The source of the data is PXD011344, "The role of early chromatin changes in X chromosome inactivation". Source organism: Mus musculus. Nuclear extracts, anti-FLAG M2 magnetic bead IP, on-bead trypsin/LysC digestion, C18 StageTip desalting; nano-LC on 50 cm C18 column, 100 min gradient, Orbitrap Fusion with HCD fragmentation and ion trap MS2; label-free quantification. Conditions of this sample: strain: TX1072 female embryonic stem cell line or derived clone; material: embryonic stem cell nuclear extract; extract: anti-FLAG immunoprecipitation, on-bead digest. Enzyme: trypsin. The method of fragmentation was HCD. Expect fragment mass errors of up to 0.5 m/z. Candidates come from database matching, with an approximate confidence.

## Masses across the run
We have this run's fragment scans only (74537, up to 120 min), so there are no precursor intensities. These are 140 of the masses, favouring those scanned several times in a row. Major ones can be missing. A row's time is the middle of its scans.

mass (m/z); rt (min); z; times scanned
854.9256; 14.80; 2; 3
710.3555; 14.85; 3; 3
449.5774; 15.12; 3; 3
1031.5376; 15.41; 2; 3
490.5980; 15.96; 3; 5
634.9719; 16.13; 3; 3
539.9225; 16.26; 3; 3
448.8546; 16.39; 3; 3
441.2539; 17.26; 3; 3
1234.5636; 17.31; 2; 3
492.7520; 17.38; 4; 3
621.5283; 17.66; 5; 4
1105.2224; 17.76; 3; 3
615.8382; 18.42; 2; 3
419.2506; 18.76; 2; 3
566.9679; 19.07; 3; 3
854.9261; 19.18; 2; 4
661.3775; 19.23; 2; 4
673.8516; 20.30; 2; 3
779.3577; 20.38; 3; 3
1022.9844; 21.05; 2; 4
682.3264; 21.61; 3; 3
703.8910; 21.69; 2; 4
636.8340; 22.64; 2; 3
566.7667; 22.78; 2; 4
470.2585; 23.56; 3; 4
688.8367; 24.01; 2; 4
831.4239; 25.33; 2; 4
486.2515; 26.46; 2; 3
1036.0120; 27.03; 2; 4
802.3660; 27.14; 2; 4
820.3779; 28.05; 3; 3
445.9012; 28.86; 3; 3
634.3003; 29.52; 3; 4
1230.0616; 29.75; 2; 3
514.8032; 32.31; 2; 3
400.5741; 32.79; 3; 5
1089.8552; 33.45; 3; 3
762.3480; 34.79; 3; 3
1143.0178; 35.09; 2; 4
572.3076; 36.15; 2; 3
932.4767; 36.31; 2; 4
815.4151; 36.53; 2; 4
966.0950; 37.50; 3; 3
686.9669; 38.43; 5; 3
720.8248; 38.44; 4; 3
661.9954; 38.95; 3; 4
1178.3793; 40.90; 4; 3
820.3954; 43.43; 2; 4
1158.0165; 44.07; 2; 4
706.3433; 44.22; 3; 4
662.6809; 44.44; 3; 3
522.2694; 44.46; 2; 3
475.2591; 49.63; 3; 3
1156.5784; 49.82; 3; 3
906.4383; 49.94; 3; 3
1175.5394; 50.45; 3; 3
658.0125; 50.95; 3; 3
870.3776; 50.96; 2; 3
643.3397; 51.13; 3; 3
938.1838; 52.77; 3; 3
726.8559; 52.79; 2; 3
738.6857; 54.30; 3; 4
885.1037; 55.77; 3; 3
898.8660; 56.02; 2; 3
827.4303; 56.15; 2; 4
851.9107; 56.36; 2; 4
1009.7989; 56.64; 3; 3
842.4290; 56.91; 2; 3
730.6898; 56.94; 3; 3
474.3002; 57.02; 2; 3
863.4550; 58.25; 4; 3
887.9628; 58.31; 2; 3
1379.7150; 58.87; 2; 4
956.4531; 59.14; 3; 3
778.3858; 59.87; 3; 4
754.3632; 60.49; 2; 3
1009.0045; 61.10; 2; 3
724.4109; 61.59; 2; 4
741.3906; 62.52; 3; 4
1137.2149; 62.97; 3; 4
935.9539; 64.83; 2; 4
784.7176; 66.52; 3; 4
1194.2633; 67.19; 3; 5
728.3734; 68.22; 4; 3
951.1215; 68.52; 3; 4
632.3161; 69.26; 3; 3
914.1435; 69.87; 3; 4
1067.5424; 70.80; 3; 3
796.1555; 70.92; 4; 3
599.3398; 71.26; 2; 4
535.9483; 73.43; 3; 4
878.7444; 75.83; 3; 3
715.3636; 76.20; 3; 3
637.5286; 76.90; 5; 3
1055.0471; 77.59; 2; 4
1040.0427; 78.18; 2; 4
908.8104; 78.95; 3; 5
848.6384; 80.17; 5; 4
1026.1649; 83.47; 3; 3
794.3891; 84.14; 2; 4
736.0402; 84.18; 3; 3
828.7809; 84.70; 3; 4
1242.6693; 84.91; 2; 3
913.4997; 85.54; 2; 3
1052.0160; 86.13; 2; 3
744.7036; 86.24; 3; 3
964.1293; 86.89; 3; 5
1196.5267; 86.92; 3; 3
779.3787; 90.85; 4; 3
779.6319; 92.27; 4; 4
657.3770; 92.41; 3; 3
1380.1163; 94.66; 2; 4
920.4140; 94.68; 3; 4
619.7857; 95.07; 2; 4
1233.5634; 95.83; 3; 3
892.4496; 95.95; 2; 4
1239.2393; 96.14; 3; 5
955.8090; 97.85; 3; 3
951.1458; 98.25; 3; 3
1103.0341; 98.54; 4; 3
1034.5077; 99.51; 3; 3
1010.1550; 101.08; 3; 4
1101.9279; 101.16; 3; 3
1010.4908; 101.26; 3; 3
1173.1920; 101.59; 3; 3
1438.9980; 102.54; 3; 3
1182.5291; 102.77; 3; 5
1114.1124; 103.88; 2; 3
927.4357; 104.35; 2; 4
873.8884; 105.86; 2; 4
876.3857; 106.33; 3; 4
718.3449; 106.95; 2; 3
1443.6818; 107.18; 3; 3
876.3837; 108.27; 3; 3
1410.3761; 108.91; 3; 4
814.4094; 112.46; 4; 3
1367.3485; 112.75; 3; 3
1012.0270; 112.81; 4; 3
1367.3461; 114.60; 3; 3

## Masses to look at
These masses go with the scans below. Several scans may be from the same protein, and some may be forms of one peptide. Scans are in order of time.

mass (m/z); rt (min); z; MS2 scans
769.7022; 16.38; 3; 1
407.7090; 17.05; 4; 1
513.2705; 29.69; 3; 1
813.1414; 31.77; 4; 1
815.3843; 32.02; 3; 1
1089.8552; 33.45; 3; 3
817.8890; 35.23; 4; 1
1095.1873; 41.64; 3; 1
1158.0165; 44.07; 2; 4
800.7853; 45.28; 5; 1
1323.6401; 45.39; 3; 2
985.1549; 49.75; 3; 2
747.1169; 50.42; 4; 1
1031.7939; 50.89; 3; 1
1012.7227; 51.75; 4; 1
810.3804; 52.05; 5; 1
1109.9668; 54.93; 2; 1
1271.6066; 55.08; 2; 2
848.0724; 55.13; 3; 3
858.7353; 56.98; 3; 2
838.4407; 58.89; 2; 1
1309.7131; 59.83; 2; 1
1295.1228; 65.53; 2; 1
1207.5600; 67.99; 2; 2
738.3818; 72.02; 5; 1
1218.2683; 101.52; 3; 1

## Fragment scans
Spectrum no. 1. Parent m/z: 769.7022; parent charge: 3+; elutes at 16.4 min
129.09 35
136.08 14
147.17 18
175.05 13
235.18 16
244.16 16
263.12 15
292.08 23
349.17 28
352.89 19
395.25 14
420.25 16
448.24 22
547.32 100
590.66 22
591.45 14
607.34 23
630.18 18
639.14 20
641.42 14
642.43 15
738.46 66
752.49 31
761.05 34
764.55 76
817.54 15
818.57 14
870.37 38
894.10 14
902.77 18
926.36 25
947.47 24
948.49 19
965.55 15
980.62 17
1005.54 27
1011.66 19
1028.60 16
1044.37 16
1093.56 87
Matches: {"CAVCGNLCKHLALSDNTATRCL picked at isotope +1": "50%", "none of these": "50%"}
Source protein: Ring finger protein 212B (Rnf212b, A0A1W2P7Z7), if the peptide is right
Annotated peaks: 235.18: y2 +CL, 980.62: y9, 1093.56: y10 +L, 547.32: y10 2+, 965.55: y18 2+, 175.05: b2 +CA, 764.55: b8, 607.34: b12 2+, 1011.66: b10-H2O, 147.17: a2

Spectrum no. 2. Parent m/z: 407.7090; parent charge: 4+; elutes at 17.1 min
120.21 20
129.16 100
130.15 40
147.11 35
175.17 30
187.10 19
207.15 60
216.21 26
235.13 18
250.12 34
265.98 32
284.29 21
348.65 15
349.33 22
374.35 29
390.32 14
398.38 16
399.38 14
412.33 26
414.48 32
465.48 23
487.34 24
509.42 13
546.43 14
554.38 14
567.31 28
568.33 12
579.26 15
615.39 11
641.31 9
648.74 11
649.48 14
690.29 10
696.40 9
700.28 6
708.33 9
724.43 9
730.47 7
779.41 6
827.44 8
Matches: {"VSKPKWPPEDDVCK": "99%"}
Source protein: LIM domain and actin-binding protein 1 (Lima1, Q9ERG0)
Annotated peaks: 147.11: y1 +K, 250.12: y2 +C, 349.33: y3 +V, 175.17: y3 2+, 579.26: y5 +DD, 708.33: y6 +E, 187.10: b2 +VS, 129.16: y1-H2O, 412.33: b4 or b7 2+, 690.29: y6-H2O or b12 2+

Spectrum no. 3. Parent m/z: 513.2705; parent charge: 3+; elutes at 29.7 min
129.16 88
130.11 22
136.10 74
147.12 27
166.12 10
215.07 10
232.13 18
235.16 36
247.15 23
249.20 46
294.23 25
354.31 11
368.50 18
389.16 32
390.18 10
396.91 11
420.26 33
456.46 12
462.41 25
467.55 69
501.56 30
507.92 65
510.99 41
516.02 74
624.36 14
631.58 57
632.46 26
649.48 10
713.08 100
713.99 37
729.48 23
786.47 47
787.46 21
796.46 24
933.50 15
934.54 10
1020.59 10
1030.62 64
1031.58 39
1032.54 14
Matches: {"IYCKPHFNQLFK": "99%"}
Source protein: LIM domain and actin-binding protein 1 (Lima1, Q9ERG0)
Annotated peaks: 147.12: y1 +K, 294.23: y2 +F, 649.48: y5 +NQL, 796.46: y6 +F, 933.50: y7 +H, 467.55: y7 2+, 1030.62: y8 +P, 516.02: y8 2+, 631.58: y10 2+ +CK, 713.08: y11 2+ +Y, 129.16: y1-H2O, 249.20: a2, 136.10: Y immonium, 934.54: y7 iso1, 1031.58: y8 iso1

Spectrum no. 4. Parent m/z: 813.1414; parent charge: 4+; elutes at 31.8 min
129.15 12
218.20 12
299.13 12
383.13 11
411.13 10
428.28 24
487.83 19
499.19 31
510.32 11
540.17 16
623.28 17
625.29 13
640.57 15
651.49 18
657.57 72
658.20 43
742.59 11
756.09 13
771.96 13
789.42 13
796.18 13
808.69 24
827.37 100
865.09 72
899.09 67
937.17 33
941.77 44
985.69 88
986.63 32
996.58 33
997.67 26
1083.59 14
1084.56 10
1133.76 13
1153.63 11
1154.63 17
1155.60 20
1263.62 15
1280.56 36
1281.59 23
Matches: {"SD(-18.01)NEETLGRPAQPPNAGESPHSPGVEDAPIAK": "15%", "S(-18.01)DNEETLGRPAQPPNAGESPHSPGVEDAPIAK": "10%", "SDNE(-18.01)ETLGRPAQPPNAGESPHSPGVEDAPIAK": "5%", "SDNEE(-18.01)TLGRPAQPPNAGESPHSPGVEDAPIAK": "5%", "none of these": "65%"}
Source protein: LIM domain and actin-binding protein 1 (Lima1, Q9ERG0), if the peptide is right
Annotated peaks (first sequence): 218.20: y2 +AK, 428.28: y4 +PI, 499.19: y5 +A, 996.58: y10, 1083.59: y11 +S, 796.18: y16 2+, 937.17: y19 2+ +PNA, 625.29: y19 3+, 985.69: y20 2+ +P, 657.57: y20 3+, 1133.76: y23 2+ +PAQ, 756.09: y23 3+, 827.37: y25 3+ +GR, 865.09: y26 3+ +L, 299.13: b3 +SD(-18.01)N, 658.20: b6 +EET, 1280.56: b12, 129.15: y1-H2O, 411.13: b4-NH3, 540.17: b5-NH3, 1263.62: b12-NH3, 941.77: y28 3+ or b28 3+, 808.69: parent-H2O 4+, 997.67: y10 iso1, 1084.56: y11 iso1, 1281.59: b12 iso1

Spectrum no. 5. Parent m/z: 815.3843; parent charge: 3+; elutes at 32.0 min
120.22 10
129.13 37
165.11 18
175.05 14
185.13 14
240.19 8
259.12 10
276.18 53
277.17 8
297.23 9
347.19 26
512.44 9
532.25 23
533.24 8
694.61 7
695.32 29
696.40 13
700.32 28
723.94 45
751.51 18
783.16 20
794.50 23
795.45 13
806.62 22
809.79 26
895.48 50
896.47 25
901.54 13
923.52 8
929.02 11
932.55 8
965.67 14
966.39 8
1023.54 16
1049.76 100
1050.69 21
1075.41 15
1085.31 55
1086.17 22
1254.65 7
Matches: {"FQAPAKESCVECQKTVYPMER": "99%"}
Source protein: LIM domain and actin-binding protein 1 (Lima1, Q9ERG0)
Annotated peaks: 175.05: y1 +R, 532.25: y4 +PME, 695.32: y5 +Y, 794.50: y6 +V, 895.48: y7 +T, 1023.54: y8 +K, 512.44: y8 2+, 1254.65: y10 +CQ, 901.54: y15 2+, 965.67: y16 2+ +K, 1049.76: y18 2+ +PA, 700.32: y18 3+, 1085.31: y19 2+ +A, 723.94: y19 3+, 276.18: b2 +FQ, 347.19: b3 +A, 259.12: b2-NH3, 809.79: parent-H2O 3+, 533.24: y4 iso1, 696.40: y5 iso1, 795.45: y6 iso1, 896.47: y7 iso1

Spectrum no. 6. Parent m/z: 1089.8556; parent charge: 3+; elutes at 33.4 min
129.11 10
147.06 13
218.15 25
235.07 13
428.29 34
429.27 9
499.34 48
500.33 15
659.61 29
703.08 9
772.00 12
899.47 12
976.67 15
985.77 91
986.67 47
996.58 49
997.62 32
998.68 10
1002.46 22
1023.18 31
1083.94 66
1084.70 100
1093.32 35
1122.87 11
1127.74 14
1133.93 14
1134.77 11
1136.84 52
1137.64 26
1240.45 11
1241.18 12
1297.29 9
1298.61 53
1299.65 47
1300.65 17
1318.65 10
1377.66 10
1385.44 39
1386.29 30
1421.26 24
Matches: {"SDNEETLGRPAQPPNAGESPHSPGVEDAPIAK": "90%"}
Source protein: LIM domain and actin-binding protein 1 (Lima1, Q9ERG0)
Annotated peaks: 147.06: y1 +K, 218.15: y2 +A, 428.29: y4 +PI, 499.34: y5 +A, 899.47: y9, 996.58: y10 +P, 659.61: y13 2+ +PHS, 703.08: y14 2+ +S, 985.77: y20 2+, 1133.93: y23 2+ +PAQ, 1240.45: y25 2+ +GR, 1002.46: b9, 1298.61: b12 +PAQ, 1093.32: b21 2+, 1136.84: b22 2+ +S, 1385.44: b27 2+, 129.11: y1-H2O, 1377.66: b13-H2O, 1127.74: b22-H2O 2+, 1318.65: b26-H2O 2+, 1083.94: parent-H2O 3+, 429.27: y4 iso1, 500.33: y5 iso1, 997.62: y10 iso1, 1299.65: b12 iso1

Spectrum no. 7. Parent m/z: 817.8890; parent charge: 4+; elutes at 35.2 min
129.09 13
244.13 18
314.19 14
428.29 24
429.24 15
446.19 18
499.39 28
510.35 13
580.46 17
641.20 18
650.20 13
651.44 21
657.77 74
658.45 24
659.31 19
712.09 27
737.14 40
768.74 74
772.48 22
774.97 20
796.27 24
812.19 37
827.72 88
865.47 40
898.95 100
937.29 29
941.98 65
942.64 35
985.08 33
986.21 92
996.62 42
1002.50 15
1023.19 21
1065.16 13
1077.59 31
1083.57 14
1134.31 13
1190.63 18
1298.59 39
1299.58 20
Against scan 6, the neutral mass is about 0.98 Da heavier. Shared peaks include scan 6's b9, b12, y4, y5, y10, y20 2+ and y23 2+.
Matches: {"SDNEETLGRPAQPPN(+0.98)AGESPHSPGVEDAPIAK": "55%", "SDNEETLGRPAQ(+0.98)PPNAGESPHSPGVEDAPIAK": "15%", "none of these": "30%"}
Source protein: LIM domain and actin-binding protein 1 (Lima1, Q9ERG0), if the peptide is right
Annotated peaks (first sequence): 428.29: y4, 499.39: y5 +A, 996.62: y10, 1083.57: y11 +S, 796.27: y16 2+, 937.29: y19 2+ +PN(+0.98)A, 986.21: y20 2+ +P, 657.77: y20 3+, 1134.31: y23 2+ +PAQ, 827.72: y25 3+ +GR, 865.47: y26 3+ +L, 898.95: y27 3+ +T, 941.98: y28 3+ +E, 985.08: y29 3+ +E, 1023.19: y30 3+ +N, 446.19: b4, 1002.50: b9, 1298.59: b12 +PAQ, 650.20: b12 2+, 129.09: y1-H2O, 314.19: y3-NH3, 1299.58: b12 iso1

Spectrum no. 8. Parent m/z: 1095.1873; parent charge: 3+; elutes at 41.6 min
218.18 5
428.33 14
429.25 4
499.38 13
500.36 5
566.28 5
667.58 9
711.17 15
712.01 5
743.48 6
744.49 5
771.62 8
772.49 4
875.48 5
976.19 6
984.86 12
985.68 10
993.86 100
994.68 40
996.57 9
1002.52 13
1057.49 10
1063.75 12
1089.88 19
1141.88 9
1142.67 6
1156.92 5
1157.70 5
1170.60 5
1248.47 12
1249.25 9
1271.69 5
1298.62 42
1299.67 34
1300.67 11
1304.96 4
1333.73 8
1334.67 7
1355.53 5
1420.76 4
Matches: {"SDNEETLGRPAQPPNAGESPHSP(+15.99)GVEDAPIAK": "20%", "SDNEETLGRPAQPPNAGESPH(+15.99)SPGVEDAPIAK": "10%", "SDNEETLGRPAQPPNAGESP(+15.99)HSPGVEDAPIAK": "10%", "none of these": "60%"}
Source protein: LIM domain and actin-binding protein 1 (Lima1, Q9ERG0), if the peptide is right
Annotated peaks (first sequence): 218.18: y2 +AK, 428.33: y4 +PI, 499.38: y5 +A, 743.48: y7 +ED, 1333.73: y13, 667.58: y13 2+, 1420.76: y14 +S, 711.17: y14 2+, 993.86: y20 2+, 1057.49: y21 2+ +Q, 1141.88: y23 2+ +PA, 1248.47: y25 2+ +GR, 1304.96: y26 2+ +L, 1355.53: y27 2+ +T, 1002.52: b9, 1170.60: b11 +PA, 1298.62: b12 +Q, 976.19: b19 2+, 500.36: y5 iso1, 1299.67: b12 iso1, 1334.67: y13 iso1

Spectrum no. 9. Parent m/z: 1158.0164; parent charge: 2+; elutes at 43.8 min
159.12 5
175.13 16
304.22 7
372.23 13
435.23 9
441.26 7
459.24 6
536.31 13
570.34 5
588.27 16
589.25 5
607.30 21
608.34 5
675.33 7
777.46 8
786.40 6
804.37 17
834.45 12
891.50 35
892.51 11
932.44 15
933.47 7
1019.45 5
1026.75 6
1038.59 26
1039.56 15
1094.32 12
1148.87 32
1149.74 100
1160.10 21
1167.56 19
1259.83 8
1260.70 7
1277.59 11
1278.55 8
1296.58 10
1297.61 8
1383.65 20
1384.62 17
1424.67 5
Matches: {"KGWSESEQSEEFGGGIATMER": "99%"}
Source protein: LIM domain and actin-binding protein 1 (Lima1, Q9ERG0)
Annotated peaks: 175.13: y1 +R, 304.22: y2 +E, 435.23: y3 +M, 536.31: y4 +T, 607.30: y5 +A, 777.46: y7 +GI, 834.45: y8 +G, 891.50: y9 +G, 1038.59: y10 +F, 1167.56: y11 +E, 1296.58: y12 +E, 1383.65: y13 +S, 1094.32: y20 2+, 372.23: b3 +KGW, 459.24: b4 +S, 588.27: b5 +E, 675.33: b6 +S, 804.37: b7 +E, 932.44: b8 +Q, 1019.45: b9 +S, 1277.59: b11 +EE, 1424.67: b12 +F, 441.26: b4-H2O, 570.34: b5-H2O, 786.40: b7-H2O, 1148.87: parent-H2O 2+, 159.12: W immonium, 608.34: y5 iso1, 892.51: y9 iso1, 933.47: b8 iso1, 1039.56: y10 iso1, 1297.61: y12 iso1, 1384.62: y13 iso1

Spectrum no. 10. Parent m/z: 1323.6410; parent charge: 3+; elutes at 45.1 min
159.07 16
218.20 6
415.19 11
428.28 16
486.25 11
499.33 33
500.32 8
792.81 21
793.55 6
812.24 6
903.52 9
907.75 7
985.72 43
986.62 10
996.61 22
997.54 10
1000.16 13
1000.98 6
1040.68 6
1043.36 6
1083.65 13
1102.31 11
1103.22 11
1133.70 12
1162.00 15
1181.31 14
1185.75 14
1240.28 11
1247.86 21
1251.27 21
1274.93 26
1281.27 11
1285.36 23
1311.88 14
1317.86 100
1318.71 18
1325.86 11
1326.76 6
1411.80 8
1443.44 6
Matches: {"DLWASKSDNEETLGRPAQPPNAGESPHSPGVEDAPIAK picked at isotope +1": "40%", "none of these": "60%"}
Source protein: LIM domain and actin-binding protein 1 (Lima1, Q9ERG0), if the peptide is right
Annotated peaks: 218.20: y2 +AK, 428.28: y4 +PI, 499.33: y5 +A, 996.61: y10, 1083.65: y11 +S, 985.72: y20 2+, 1133.70: y23 2+ +PAQ, 1240.28: y25 2+ +GR, 1411.80: y28 2+ +ETL, 1285.36: y37 3+, 415.19: b3 +DLW, 486.25: b4 +A, 903.52: b8, 1000.16: b18 2+, 793.55: b22 3+, 1443.44: b27 2+, 1251.27: b36 3+, 1274.93: b37 3+ +A, 1040.68: y21-H2O 2+, 159.07: W immonium, 500.32: y5 iso1, 997.54: y10 iso1

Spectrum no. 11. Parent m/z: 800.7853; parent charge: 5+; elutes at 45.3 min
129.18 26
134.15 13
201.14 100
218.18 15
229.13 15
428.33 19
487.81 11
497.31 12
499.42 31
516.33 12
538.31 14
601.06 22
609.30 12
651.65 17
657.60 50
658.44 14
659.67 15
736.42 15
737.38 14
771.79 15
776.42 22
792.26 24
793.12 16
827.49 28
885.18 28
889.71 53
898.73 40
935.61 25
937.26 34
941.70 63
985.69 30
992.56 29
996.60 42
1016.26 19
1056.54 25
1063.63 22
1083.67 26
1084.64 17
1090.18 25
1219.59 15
Matches: {"DLW(+31.99)ASKSDNEETLGRPAQPPNAGESPHSPGVEDAPIAK": "35%", "none of these": "65%"}
Source protein: LIM domain and actin-binding protein 1 (Lima1, Q9ERG0), if the peptide is right
Annotated peaks: 218.18: y2 +AK, 428.33: y4 +PI, 499.42: y5 +A, 996.60: y10, 1083.67: y11 +S, 659.67: y13 2+ +PH, 937.26: y19 2+, 985.69: y20 2+ +P, 657.60: y20 3+, 827.49: y25 3+, 898.73: y27 3+ +TL, 941.70: y28 3+ +E, 1090.18: y32 3+, 229.13: b2 +DL, 1016.26: b18 2+, 129.18: y1-H2O, 201.14: a2, 935.61: b8 or y28-H2O 3+, 1084.64: y11 iso1

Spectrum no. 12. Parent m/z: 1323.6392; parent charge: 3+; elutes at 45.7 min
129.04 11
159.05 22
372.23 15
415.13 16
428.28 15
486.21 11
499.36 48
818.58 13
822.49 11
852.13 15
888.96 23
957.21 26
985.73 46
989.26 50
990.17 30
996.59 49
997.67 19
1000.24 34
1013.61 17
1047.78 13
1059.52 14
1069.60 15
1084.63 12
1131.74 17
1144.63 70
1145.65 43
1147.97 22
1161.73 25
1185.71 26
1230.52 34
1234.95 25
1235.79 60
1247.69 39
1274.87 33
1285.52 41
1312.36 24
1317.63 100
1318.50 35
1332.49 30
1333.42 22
Matches: {"DLWASKSDNEETLGRPAQPPNAGESPHSPGVEDAPIAK picked at isotope +1": "55%", "DLWASKSDN(+0.98)EETLGRPAQPPNAGESPHSPGVEDAPIAK": "10%", "DLWASKSDNEETLGRPAQPPN(+0.98)AGESPHSPGVEDAPIAK": "10%", "DLWASKSDNEETLGRPAQ(+0.98)PPNAGESPHSPGVEDAPIAK": "5%", "none of these": "20%"}
Source protein: LIM domain and actin-binding protein 1 (Lima1, Q9ERG0), if the peptide is right
Annotated peaks (first sequence): 428.28: y4, 499.36: y5 +A, 372.23: y7 2+ +ED, 996.59: y10 +PGV, 985.73: y20 2+, 1161.73: y34 3+, 1185.71: y35 3+ +A, 1247.69: y36 3+ +W, 415.13: b3 +DLW, 486.21: b4 +A, 852.13: b15 2+, 1000.24: b18 2+ +PAQ, 1274.87: b37 3+, 129.04: y1-H2O, 159.05: W immonium, 997.67: y10 iso1

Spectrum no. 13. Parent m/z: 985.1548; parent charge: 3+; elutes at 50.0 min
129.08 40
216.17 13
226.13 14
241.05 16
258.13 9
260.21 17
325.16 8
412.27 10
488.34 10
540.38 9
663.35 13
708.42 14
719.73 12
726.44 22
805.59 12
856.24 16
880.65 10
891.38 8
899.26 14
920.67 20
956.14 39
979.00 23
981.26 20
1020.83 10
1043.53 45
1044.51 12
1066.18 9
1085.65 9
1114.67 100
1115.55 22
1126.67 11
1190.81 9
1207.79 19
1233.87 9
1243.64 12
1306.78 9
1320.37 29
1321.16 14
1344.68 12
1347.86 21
Matches: {"VSKPKWPPEDDVCKTEAPEDVDLDLK": "99%"}
Source protein: LIM domain and actin-binding protein 1 (Lima1, Q9ERG0)
Annotated peaks: 260.21: y2 +LK, 488.34: y4 +LD, 1043.53: y9, 1243.64: y11 +EA, 1344.68: y12 +T, 1066.18: y19 2+, 1207.79: y21 2+ +WP, 1320.37: y23 2+ +PK, 880.65: y23 3+, 412.27: b4, 540.38: b5 +K, 726.44: b6 +W, 856.24: b15 2+, 956.14: b17 2+ +EA, 1126.67: b20 2+ +PED, 1233.87: b22 2+ +VD, 1347.86: b24 2+ +LD, 129.08: y1-H2O, 708.42: b6-H2O, 805.59: b14 2+ or y21 3+, 920.67: b16 2+ or b8, 1114.67: y10 or y20 2+, 1044.51: y9 iso1

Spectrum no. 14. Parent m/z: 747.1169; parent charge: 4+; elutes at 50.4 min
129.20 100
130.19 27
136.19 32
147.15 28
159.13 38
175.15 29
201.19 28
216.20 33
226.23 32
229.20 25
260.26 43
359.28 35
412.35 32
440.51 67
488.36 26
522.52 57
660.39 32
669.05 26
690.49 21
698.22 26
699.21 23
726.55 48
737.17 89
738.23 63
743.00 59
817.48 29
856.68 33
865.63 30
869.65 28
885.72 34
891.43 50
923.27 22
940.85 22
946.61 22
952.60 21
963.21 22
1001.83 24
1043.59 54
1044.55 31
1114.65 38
Compared with scan 13, this peptide measures about 32.00 Da heavier. The peaks in common include scan 13's b4, b6, y2, y4 and y9. Shifted by that mass, divided by the ion's charge: scan 13's y23 3+ to 891.43.
Matches: {"VSKPKWPPEDDVC(+31.99)KTEAPEDVDLDLK": "70%", "VSKPKW(+31.99)PPEDDVCKTEAPEDVDLDLK": "5%", "none of these": "25%"}
Source protein: LIM domain and actin-binding protein 1 (Lima1, Q9ERG0), if the peptide is right
Annotated peaks (first sequence): 147.15: y1 +K, 260.26: y2 +L, 488.36: y4 +LD, 817.48: y7 +DVD, 946.61: y8 +E, 1043.59: y9 +P, 522.52: y9 2+, 1114.65: y10 +A, 737.17: y13 2+ +KTE, 891.43: y23 3+, 412.35: b4, 726.55: b6 +KW, 129.20: y1-H2O, 963.21: b17-H2O 2+ or y25 3+, 743.00: parent-H2O 4+, 159.13: W immonium, 1044.55: y9 iso1

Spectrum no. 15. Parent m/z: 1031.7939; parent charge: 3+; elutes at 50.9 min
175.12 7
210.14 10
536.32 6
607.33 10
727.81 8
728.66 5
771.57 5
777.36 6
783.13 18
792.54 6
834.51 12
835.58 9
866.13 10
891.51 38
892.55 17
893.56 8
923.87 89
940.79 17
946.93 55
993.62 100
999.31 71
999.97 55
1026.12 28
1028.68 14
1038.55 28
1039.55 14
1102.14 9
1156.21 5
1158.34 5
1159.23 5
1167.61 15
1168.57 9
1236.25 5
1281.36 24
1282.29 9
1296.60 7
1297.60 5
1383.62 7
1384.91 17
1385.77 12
Relative to scan 9, the neutral mass is about 778.34 Da heavier. Recurring here: that scan's y5, y7, y8, y9, y10, y11, y12 and y13.
Matches: {"ASS(+79.97)PSLRKGWSESEQSEEFGGGIATMER": "65%", "AS(+79.97)SPSLRKGWSESEQSEEFGGGIATMER": "15%", "ASSPS(+79.97)LRKGWSESEQSEEFGGGIATMER": "5%", "none of these": "15%"}
Source protein: LIM domain and actin-binding protein 1 (Lima1, Q9ERG0)
Annotated peaks (first sequence): 175.12: y1 +R, 536.32: y4 +TME, 607.33: y5 +A, 777.36: y7 +GI, 834.51: y8 +G, 891.51: y9 +G, 1038.55: y10 +F, 1167.61: y11 +E, 1296.60: y12 +E, 1383.62: y13 +S, 1158.34: y21 2+, 1236.25: y22 2+ +R, 1384.91: y25 2+ +PSL, 923.87: y25 3+, 727.81: b13 2+, 1028.68: b18 2+, 1102.14: b19 2+ +F, 783.13: b14-H2O 2+, 1281.36: b25-H3PO4 2+, 999.31: parent-H3PO4 3+, 1026.12: parent-H2O 3+, 892.55: y9 iso1, 1039.55: y10 iso1, 1168.57: y11 iso1, 1297.60: y12 iso1

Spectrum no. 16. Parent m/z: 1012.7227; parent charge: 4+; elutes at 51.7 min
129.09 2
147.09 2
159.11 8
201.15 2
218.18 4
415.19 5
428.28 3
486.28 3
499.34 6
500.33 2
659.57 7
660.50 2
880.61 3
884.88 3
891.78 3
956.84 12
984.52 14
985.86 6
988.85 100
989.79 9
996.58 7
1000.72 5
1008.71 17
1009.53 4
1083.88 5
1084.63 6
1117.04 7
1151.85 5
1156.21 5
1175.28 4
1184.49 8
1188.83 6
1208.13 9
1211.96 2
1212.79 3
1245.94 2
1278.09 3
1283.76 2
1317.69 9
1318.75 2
Matches: {"DLWASKS(+79.97)DNEETLGRPAQPPNAGESPHSPGVEDAPIAK": "35%", "DLWAS(+79.97)KSDNEETLGRPAQPPNAGESPHSPGVEDAPIAK": "30%", "DLWASKSDNEETLGRPAQPPNAGES(+79.97)PHSPGVEDAPIAK": "15%", "DLWASKSDNEET(+79.97)LGRPAQPPNAGESPHSPGVEDAPIAK": "5%", "none of these": "15%"}
Source protein: LIM domain and actin-binding protein 1 (Lima1, Q9ERG0)
Annotated peaks (first sequence): 147.09: y1 +K, 218.18: y2 +A, 428.28: y4 +PI, 499.34: y5 +A, 996.58: y10, 1317.69: y13 +PHS, 659.57: y13 2+, 984.52: y29 3+, 415.19: b3 +DLW, 486.28: b4 +A, 129.09: y1-H2O, 956.84: b27-H3PO4 3+, 159.11: W immonium, 1318.75: y13 iso1

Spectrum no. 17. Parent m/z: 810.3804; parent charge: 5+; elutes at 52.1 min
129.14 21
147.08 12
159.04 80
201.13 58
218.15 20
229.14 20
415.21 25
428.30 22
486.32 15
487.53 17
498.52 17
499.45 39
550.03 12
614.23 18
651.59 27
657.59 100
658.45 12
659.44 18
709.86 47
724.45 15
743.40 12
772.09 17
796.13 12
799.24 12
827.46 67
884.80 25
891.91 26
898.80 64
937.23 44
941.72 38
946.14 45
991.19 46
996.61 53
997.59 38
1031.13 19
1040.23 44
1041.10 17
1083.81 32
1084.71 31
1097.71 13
Relative to scan 6, this peptide measures about 780.32 Da heavier. The peaks in common include scan 6's y1, y2, y4, y5, y10 and y13 2+.
Matches: {"DLWASKS(+79.97)DNEETLGRPAQPPNAGESPHSPGVEDAPIAK": "55%", "DLWAS(+79.97)KSDNEETLGRPAQPPNAGESPHSPGVEDAPIAK": "30%", "DLWASKSDNEET(+79.97)LGRPAQPPNAGESPHSPGVEDAPIAK": "5%"}
Source protein: LIM domain and actin-binding protein 1 (Lima1, Q9ERG0)
Annotated peaks (first sequence): 147.08: y1 +K, 218.15: y2 +A, 428.30: y4 +PI, 499.45: y5 +A, 743.40: y7 +ED, 996.61: y10 +PGV, 659.44: y13 2+ +PHS, 796.13: y16 2+ +GES, 937.23: y19 2+ +PNA, 657.59: y20 3+ +P, 827.46: y25 3+, 898.80: y27 3+ +TL, 941.72: y28 3+ +E, 229.14: b2 +DL, 415.21: b3 +W, 486.32: b4 +A, 1040.23: b18 2+, 129.14: y1-H2O, 991.19: b18-H3PO4 2+, 201.13: a2, 614.23: y6 or b10 2+, 891.91: b15 2+ or b16-H3PO4 2+, 159.04: W immonium, 997.59: y10 iso1

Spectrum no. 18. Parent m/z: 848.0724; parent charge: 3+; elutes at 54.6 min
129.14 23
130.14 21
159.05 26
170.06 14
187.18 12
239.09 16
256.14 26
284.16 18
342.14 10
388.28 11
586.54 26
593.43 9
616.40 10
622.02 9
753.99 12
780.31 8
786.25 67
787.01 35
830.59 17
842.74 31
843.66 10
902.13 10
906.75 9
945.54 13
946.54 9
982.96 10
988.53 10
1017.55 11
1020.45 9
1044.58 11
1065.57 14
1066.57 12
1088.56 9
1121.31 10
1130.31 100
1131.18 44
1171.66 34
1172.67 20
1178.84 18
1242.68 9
Matches: {"WPPEDDVCKTEAPEDVDLDLKK": "99%"}
Source protein: LIM domain and actin-binding protein 1 (Lima1, Q9ERG0)
Annotated peaks: 388.28: y3 +LKK, 616.40: y5 +LD, 830.59: y7 +VD, 945.54: y8 +D, 1171.66: y10 +PE, 1242.68: y11 +A, 622.02: y11 2+, 902.13: y16 2+, 1130.31: y20 2+, 753.99: y20 3+, 1178.84: y21 2+ +P, 786.25: y21 3+, 284.16: b2 +WP, 906.75: b16 2+, 1020.45: b18 2+ +DL, 129.14: y1-H2O, 1121.31: y20-H2O 2+, 256.14: a2, 586.54: y10 2+ or b10 2+, 159.05: W immonium, 946.54: y8 iso1, 1172.67: y10 iso1

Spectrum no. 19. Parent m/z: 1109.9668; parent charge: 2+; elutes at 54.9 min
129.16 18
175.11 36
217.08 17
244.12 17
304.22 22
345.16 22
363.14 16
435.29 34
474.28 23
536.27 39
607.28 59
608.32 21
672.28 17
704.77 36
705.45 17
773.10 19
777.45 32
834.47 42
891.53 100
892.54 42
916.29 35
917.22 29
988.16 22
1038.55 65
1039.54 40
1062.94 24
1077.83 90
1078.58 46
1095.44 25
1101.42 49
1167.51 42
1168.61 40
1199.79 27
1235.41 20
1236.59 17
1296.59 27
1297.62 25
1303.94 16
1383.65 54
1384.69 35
Matches: no reliable match

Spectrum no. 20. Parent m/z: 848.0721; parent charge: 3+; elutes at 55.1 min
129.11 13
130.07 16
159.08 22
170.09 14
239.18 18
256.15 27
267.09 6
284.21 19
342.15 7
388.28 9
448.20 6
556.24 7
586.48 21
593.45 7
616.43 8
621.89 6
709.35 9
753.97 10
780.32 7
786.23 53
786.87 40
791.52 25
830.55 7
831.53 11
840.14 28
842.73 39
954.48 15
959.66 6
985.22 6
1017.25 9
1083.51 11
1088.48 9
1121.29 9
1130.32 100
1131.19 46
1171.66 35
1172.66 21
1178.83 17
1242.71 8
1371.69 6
Same precursor as scan 18. Shared peaks include scan 18's y7, y10, y11, y11 2+, y20 2+, y20 3+, y21 2+ and y21 3+.
Matches: {"WPPEDDVCKTEAPEDVDLDLKK": "90%"}
Source protein: LIM domain and actin-binding protein 1 (Lima1, Q9ERG0)
Annotated peaks: 388.28: y3 +LKK, 616.43: y5 +LD, 830.55: y7 +VD, 1171.66: y10 +PED, 1242.71: y11 +A, 621.89: y11 2+, 959.66: y17 2+, 1017.25: y18 2+ +D, 1130.32: y20 2+ +PE, 753.97: y20 3+, 1178.83: y21 2+ +P, 786.23: y21 3+, 284.21: b2 +WP, 129.11: y1-H2O, 130.07: y1-NH3, 1121.29: y20-H2O 2+, 256.15: a2, 586.48: b10 2+ or y10 2+, 159.08: W immonium, 1172.66: y10 iso1

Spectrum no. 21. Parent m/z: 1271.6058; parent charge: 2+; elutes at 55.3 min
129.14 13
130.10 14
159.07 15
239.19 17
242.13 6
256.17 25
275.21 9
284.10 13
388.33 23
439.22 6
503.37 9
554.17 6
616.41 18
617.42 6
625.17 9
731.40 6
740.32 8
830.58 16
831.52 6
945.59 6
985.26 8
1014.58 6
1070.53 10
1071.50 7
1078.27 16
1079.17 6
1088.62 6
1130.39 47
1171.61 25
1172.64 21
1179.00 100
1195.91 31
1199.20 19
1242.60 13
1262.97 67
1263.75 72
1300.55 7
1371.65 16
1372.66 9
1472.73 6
The same neutral mass as scan 18, in a different charge state. Shared peaks include that scan's b2, y3, y5, y7, y8, y11, y20 2+ and y21 2+.
Matches: {"WPPEDDVCKTEAPEDVDLDLKK": "99%"}
Source protein: LIM domain and actin-binding protein 1 (Lima1, Q9ERG0)
Annotated peaks: 275.21: y2 +KK, 388.33: y3 +L, 503.37: y4 +D, 616.41: y5 +L, 731.40: y6 +D, 830.58: y7 +V, 945.59: y8 +D, 1242.60: y11 +APE, 1472.73: y13 +TE, 1130.39: y20 2+, 1179.00: y21 2+ +P, 284.10: b2 +WP, 625.17: b5 +PED, 740.32: b6 +D, 1070.53: b9 +VCK, 1300.55: b11 +TE, 1078.27: b19 2+, 129.14: y1-H2O, 130.10: y1-NH3, 256.17: a2, 1171.61: y10 or b10, 1371.65: y12 or b12, 1262.97: parent-H2O 2+, 617.42: y5 iso1, 831.52: y7 iso1, 1071.50: b9 iso1

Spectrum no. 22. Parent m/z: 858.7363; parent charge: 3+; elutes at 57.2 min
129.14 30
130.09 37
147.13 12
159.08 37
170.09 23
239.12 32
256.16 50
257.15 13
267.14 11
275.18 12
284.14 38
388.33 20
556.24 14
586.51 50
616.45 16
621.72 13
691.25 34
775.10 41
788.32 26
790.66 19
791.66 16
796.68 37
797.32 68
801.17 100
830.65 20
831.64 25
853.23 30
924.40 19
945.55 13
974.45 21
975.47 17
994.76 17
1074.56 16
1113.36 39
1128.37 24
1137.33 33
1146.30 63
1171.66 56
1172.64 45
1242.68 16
Against scan 21, this peptide measures about 31.99 Da heavier. The peaks in common include that scan's b2, y2, y3, y5, y7, y8 and y11. Shifted by that mass, divided by the ion's charge: scan 21's y20 2+ to 1146.30.
Matches: {"WPPEDDVC(+31.99)KTEAPEDVDLDLKK": "80%", "none of these": "20%"}
Source protein: LIM domain and actin-binding protein 1 (Lima1, Q9ERG0), if the peptide is right
Annotated peaks: 147.13: y1 +K, 275.18: y2 +K, 388.33: y3 +L, 616.45: y5 +LD, 830.65: y7 +VD, 945.55: y8 +D, 1074.56: y9 +E, 1171.66: y10 +P, 586.51: y10 2+, 1242.68: y11 +A, 621.72: y11 2+, 801.17: y14 2+ +KTE, 1146.30: y20 2+, 796.68: y21 3+ +P, 284.14: b2 +WP, 974.45: b8, 129.14: y1-H2O, 130.09: y1-NH3, 267.14: b2-NH3, 256.16: a2, 159.08: W immonium, 1172.64: y10 iso1

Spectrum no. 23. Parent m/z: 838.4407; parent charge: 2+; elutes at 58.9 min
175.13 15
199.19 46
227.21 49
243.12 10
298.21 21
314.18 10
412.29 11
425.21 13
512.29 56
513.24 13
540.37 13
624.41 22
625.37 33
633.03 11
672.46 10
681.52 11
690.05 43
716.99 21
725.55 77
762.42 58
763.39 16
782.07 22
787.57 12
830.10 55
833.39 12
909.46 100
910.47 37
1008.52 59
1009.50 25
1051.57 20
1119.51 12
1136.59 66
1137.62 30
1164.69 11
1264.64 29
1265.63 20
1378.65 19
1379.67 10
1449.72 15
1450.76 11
Matches: {"LLANQQVFHISCFR": "99%"}
Source protein: LIM domain and actin-binding protein 1 (Lima1, Q9ERG0)
Annotated peaks: 175.13: y1 +R, 425.21: y3 +CF, 512.29: y4 +S, 625.37: y5 +I, 762.42: y6 +H, 909.46: y7 +F, 1008.52: y8 +V, 1136.59: y9 +Q, 1264.64: y10 +Q, 633.03: y10 2+, 1378.65: y11 +N, 690.05: y11 2+, 1449.72: y12 +A, 725.55: y12 2+, 782.07: y13 2+ +L, 227.21: b2 +LL, 298.21: b3 +A, 412.29: b4 +N, 540.37: b5 +Q, 1051.57: b9, 1164.69: b10 +I, 1119.51: y9-NH3, 199.19: a2, 513.24: y4 iso1, 763.39: y6 iso1, 910.47: y7 iso1, 1009.50: y8 iso1, 1137.62: y9 iso1, 1265.63: y10 iso1, 1379.67: y11 iso1, 1450.76: y12 iso1

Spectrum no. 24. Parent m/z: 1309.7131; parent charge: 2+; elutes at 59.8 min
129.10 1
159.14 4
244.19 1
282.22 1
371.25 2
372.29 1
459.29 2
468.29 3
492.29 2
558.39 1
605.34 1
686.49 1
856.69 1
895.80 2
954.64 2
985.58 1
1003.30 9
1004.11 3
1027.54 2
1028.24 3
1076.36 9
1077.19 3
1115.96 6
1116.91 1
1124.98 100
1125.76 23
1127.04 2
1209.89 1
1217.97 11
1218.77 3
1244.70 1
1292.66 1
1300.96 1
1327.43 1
Matches: {"IAWPPPAELGGSGSALEEGIKVSKPK": "90%"}
Source protein: LIM domain and actin-binding protein 1 (Lima1, Q9ERG0)
Annotated peaks: 244.19: y2 +PK, 459.29: y4 +SK, 558.39: y5 +V, 686.49: y6 +K, 985.58: y9 +EGI, 1076.36: y22 2+, 1124.98: y23 2+ +P, 1217.97: y24 2+ +W, 468.29: b4, 159.14: W immonium

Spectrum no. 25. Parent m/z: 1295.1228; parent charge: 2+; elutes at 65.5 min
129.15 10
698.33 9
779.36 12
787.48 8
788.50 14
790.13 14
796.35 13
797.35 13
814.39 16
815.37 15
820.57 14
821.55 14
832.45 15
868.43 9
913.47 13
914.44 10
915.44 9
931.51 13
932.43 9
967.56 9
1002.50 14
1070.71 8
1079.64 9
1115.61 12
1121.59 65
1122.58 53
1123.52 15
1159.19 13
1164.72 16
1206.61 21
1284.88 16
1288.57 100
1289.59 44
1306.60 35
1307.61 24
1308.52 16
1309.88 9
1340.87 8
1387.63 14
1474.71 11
Matches: {"VSTTENSLVALSVPAED(-18.01)DTCNSQVK": "15%", "VSTTENSLVALSVPAEDD(-18.01)TCNSQVK": "15%", "VSTTENSLVALSVPAE(-18.01)DDTCNSQVK": "10%", "none of these": "60%"}
Source protein: LIM domain and actin-binding protein 1 (Lima1, Q9ERG0), if the peptide is right
Annotated peaks (first sequence): 779.36: y7, 1288.57: y12, 1387.63: y13 +V, 1474.71: y14 +S, 832.45: b8, 931.51: b9 +V, 1002.50: b10 +A, 1115.61: b11 +L, 129.15: y1-H2O, 814.39: b8-H2O, 913.47: b9-H2O, 932.43: b9 iso1, 1289.59: y12 iso1

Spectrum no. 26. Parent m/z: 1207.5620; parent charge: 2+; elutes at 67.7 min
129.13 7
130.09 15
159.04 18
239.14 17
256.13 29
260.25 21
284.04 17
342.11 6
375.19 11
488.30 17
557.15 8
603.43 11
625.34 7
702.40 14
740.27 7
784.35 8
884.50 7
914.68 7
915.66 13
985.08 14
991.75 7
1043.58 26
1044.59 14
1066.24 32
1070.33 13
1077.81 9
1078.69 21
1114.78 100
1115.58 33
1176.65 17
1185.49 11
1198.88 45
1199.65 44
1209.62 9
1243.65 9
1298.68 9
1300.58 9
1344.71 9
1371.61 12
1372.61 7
Against scan 20, this peptide measures about 128.09 Da lighter. Recurring here: that scan's b2. Shifted by that mass, divided by the ion's charge: scan 20's y3 to 260.25 (y2 here), y5 to 488.30 (y4 here), y7 to 702.40 (y6 here), y10 to 1043.58 (y9 here), y20 2+ to 1066.24 (y19 2+ here).
Matches: {"WPPEDDVCKTEAPEDVDLDLK": "99%"}
Source protein: LIM domain and actin-binding protein 1 (Lima1, Q9ERG0)
Annotated peaks: 260.25: y2 +LK, 375.19: y3 +D, 488.30: y4 +L, 603.43: y5 +D, 702.40: y6 +V, 1043.58: y9 +PED, 1243.65: y11 +EA, 1344.71: y12 +T, 1066.24: y19 2+, 1114.78: y20 2+ +P, 284.04: b2 +WP, 625.34: b5 +PED, 740.27: b6 +D, 1070.33: b9 +VCK, 1300.58: b11 +TE, 1371.61: b12 +A, 129.13: y1-H2O, 130.09: y1-NH3, 256.13: a2, 1198.88: parent-H2O 2+, 1044.59: y9 iso1, 1372.61: b12 iso1

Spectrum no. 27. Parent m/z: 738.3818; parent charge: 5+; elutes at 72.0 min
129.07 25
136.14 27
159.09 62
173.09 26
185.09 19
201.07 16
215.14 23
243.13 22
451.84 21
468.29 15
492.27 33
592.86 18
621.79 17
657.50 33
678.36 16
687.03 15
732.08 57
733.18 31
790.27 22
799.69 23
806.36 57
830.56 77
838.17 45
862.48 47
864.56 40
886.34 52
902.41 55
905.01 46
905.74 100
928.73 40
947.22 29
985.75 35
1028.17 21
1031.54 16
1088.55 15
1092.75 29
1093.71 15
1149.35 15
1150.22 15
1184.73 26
Matches: {"IAWPPPAELGGSGSALEEGIKVSKPKWPPEDDVCK": "90%"}
Source protein: LIM domain and actin-binding protein 1 (Lima1, Q9ERG0)
Annotated peaks: 902.41: y8, 451.84: y8 2+, 1088.55: y9 +W, 657.50: y11 2+ +PK, 1028.17: y18 2+, 1092.75: y19 2+ +E, 1149.35: y20 2+ +L, 1184.73: y21 2+ +A, 790.27: y21 3+, 838.17: y23 3+ +GS, 886.34: y25 3+ +GS, 185.09: b2 +IA, 468.29: b4 +WP, 862.48: b8, 129.07: y1-H2O, 159.09: W immonium

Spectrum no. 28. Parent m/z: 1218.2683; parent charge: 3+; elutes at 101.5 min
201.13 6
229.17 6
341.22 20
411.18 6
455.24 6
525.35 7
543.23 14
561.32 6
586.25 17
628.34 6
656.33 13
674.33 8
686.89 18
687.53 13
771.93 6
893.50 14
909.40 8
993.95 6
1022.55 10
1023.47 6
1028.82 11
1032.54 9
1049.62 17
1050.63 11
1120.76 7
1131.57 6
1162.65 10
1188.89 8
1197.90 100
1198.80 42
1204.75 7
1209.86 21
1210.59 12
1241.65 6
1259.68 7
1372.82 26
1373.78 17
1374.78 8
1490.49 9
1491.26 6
Matches: {"DLMGGSLPNDMQPGPSPESEAGLPLLGVGMIHNPPK": "90%"}
Source protein: Sal-like protein 4 (Sall4, Q8BX22)
Annotated peaks: 341.22: y3 +PPK, 455.24: y4 +N, 893.50: y8, 1049.62: y10 +GV, 525.35: y10 2+, 1162.65: y11 +L, 1372.82: y13 +PL, 686.89: y13 2+, 771.93: y15 2+ +GL, 1028.82: y20 2+, 1120.76: y22 2+ +PS, 1197.90: y24 2+ +PG, 1490.49: y29 2+, 993.95: y29 3+, 229.17: b2 +DL, 561.32: b6, 674.33: b7 +L, 1131.57: b11, 1259.68: b12 +Q, 1032.54: y10-NH3, 543.23: b6-H2O, 656.33: b7-H2O, 1241.65: b12-H2O, 201.13: a2, 1050.63: y10 iso1, 1373.78: y13 iso1

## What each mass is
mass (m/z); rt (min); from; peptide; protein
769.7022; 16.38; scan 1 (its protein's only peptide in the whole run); CAVCGNLCKHLALSDNTATRCL picked at isotope +1 (uncertain); Rnf212b, if the peptide is right (rests on one peptide)
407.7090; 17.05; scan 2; VSKPKWPPEDDVCK; Lima1
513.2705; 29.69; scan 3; IYCKPHFNQLFK; Lima1
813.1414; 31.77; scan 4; SD(-18.01)NEETLGRPAQPPNAGESPHSPGVEDAPIAK (only a guess); Lima1, if the peptide is right
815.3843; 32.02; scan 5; FQAPAKESCVECQKTVYPMER; Lima1
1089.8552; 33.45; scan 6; SDNEETLGRPAQPPNAGESPHSPGVEDAPIAK; Lima1
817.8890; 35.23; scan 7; SDNEETLGRPAQPPN(+0.98)AGESPHSPGVEDAPIAK (uncertain); Lima1, if the peptide is right
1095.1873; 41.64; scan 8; SDNEETLGRPAQPPNAGESPHSP(+15.99)GVEDAPIAK (only a guess); Lima1, if the peptide is right
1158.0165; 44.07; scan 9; KGWSESEQSEEFGGGIATMER; Lima1
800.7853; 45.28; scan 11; DLW(+31.99)ASKSDNEETLGRPAQPPNAGESPHSPGVEDAPIAK (only a guess); Lima1, if the peptide is right
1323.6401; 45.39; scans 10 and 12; DLWASKSDNEETLGRPAQPPNAGESPHSPGVEDAPIAK picked at isotope +1 (uncertain); Lima1, if the peptide is right
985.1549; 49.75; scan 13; VSKPKWPPEDDVCKTEAPEDVDLDLK; Lima1
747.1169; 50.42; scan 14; VSKPKWPPEDDVC(+31.99)KTEAPEDVDLDLK (uncertain); Lima1, if the peptide is right
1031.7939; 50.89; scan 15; ASS(+79.97)PSLRKGWSESEQSEEFGGGIATMER (site uncertain); Lima1
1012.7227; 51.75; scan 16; DLWASKS(+79.97)DNEETLGRPAQPPNAGESPHSPGVEDAPIAK (site uncertain); Lima1
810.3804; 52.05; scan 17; DLWASKS(+79.97)DNEETLGRPAQPPNAGESPHSPGVEDAPIAK (site uncertain); Lima1
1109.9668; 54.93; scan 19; not assigned; -
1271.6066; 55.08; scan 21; WPPEDDVCKTEAPEDVDLDLKK; Lima1
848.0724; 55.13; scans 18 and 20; WPPEDDVCKTEAPEDVDLDLKK; Lima1
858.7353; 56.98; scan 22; WPPEDDVC(+31.99)KTEAPEDVDLDLKK (uncertain); Lima1, if the peptide is right
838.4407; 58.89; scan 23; LLANQQVFHISCFR; Lima1
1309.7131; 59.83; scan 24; IAWPPPAELGGSGSALEEGIKVSKPK; Lima1
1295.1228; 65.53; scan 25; VSTTENSLVALSVPAED(-18.01)DTCNSQVK (only a guess); Lima1, if the peptide is right
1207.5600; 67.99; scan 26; WPPEDDVCKTEAPEDVDLDLK; Lima1
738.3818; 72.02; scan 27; IAWPPPAELGGSGSALEEGIKVSKPKWPPEDDVCK; Lima1
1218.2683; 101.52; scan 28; DLMGGSLPNDMQPGPSPESEAGLPLLGVGMIHNPPK; Sall4

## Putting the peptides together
- Scans 2, 3, 5, 6, 9, 13, 15, 16, 17, 18, 20, 21, 23, 24, 26 and 27: 13 peptides of LIM domain and actin-binding protein 1 (Lima1, Q9ERG0). These scans cover residues 380-414, 434-445, 461-498, 528-575 and 605-632 of its 753 residues. Scans 4, 7, 8, 10, 11, 12, 14, 22 and 25 may belong here too.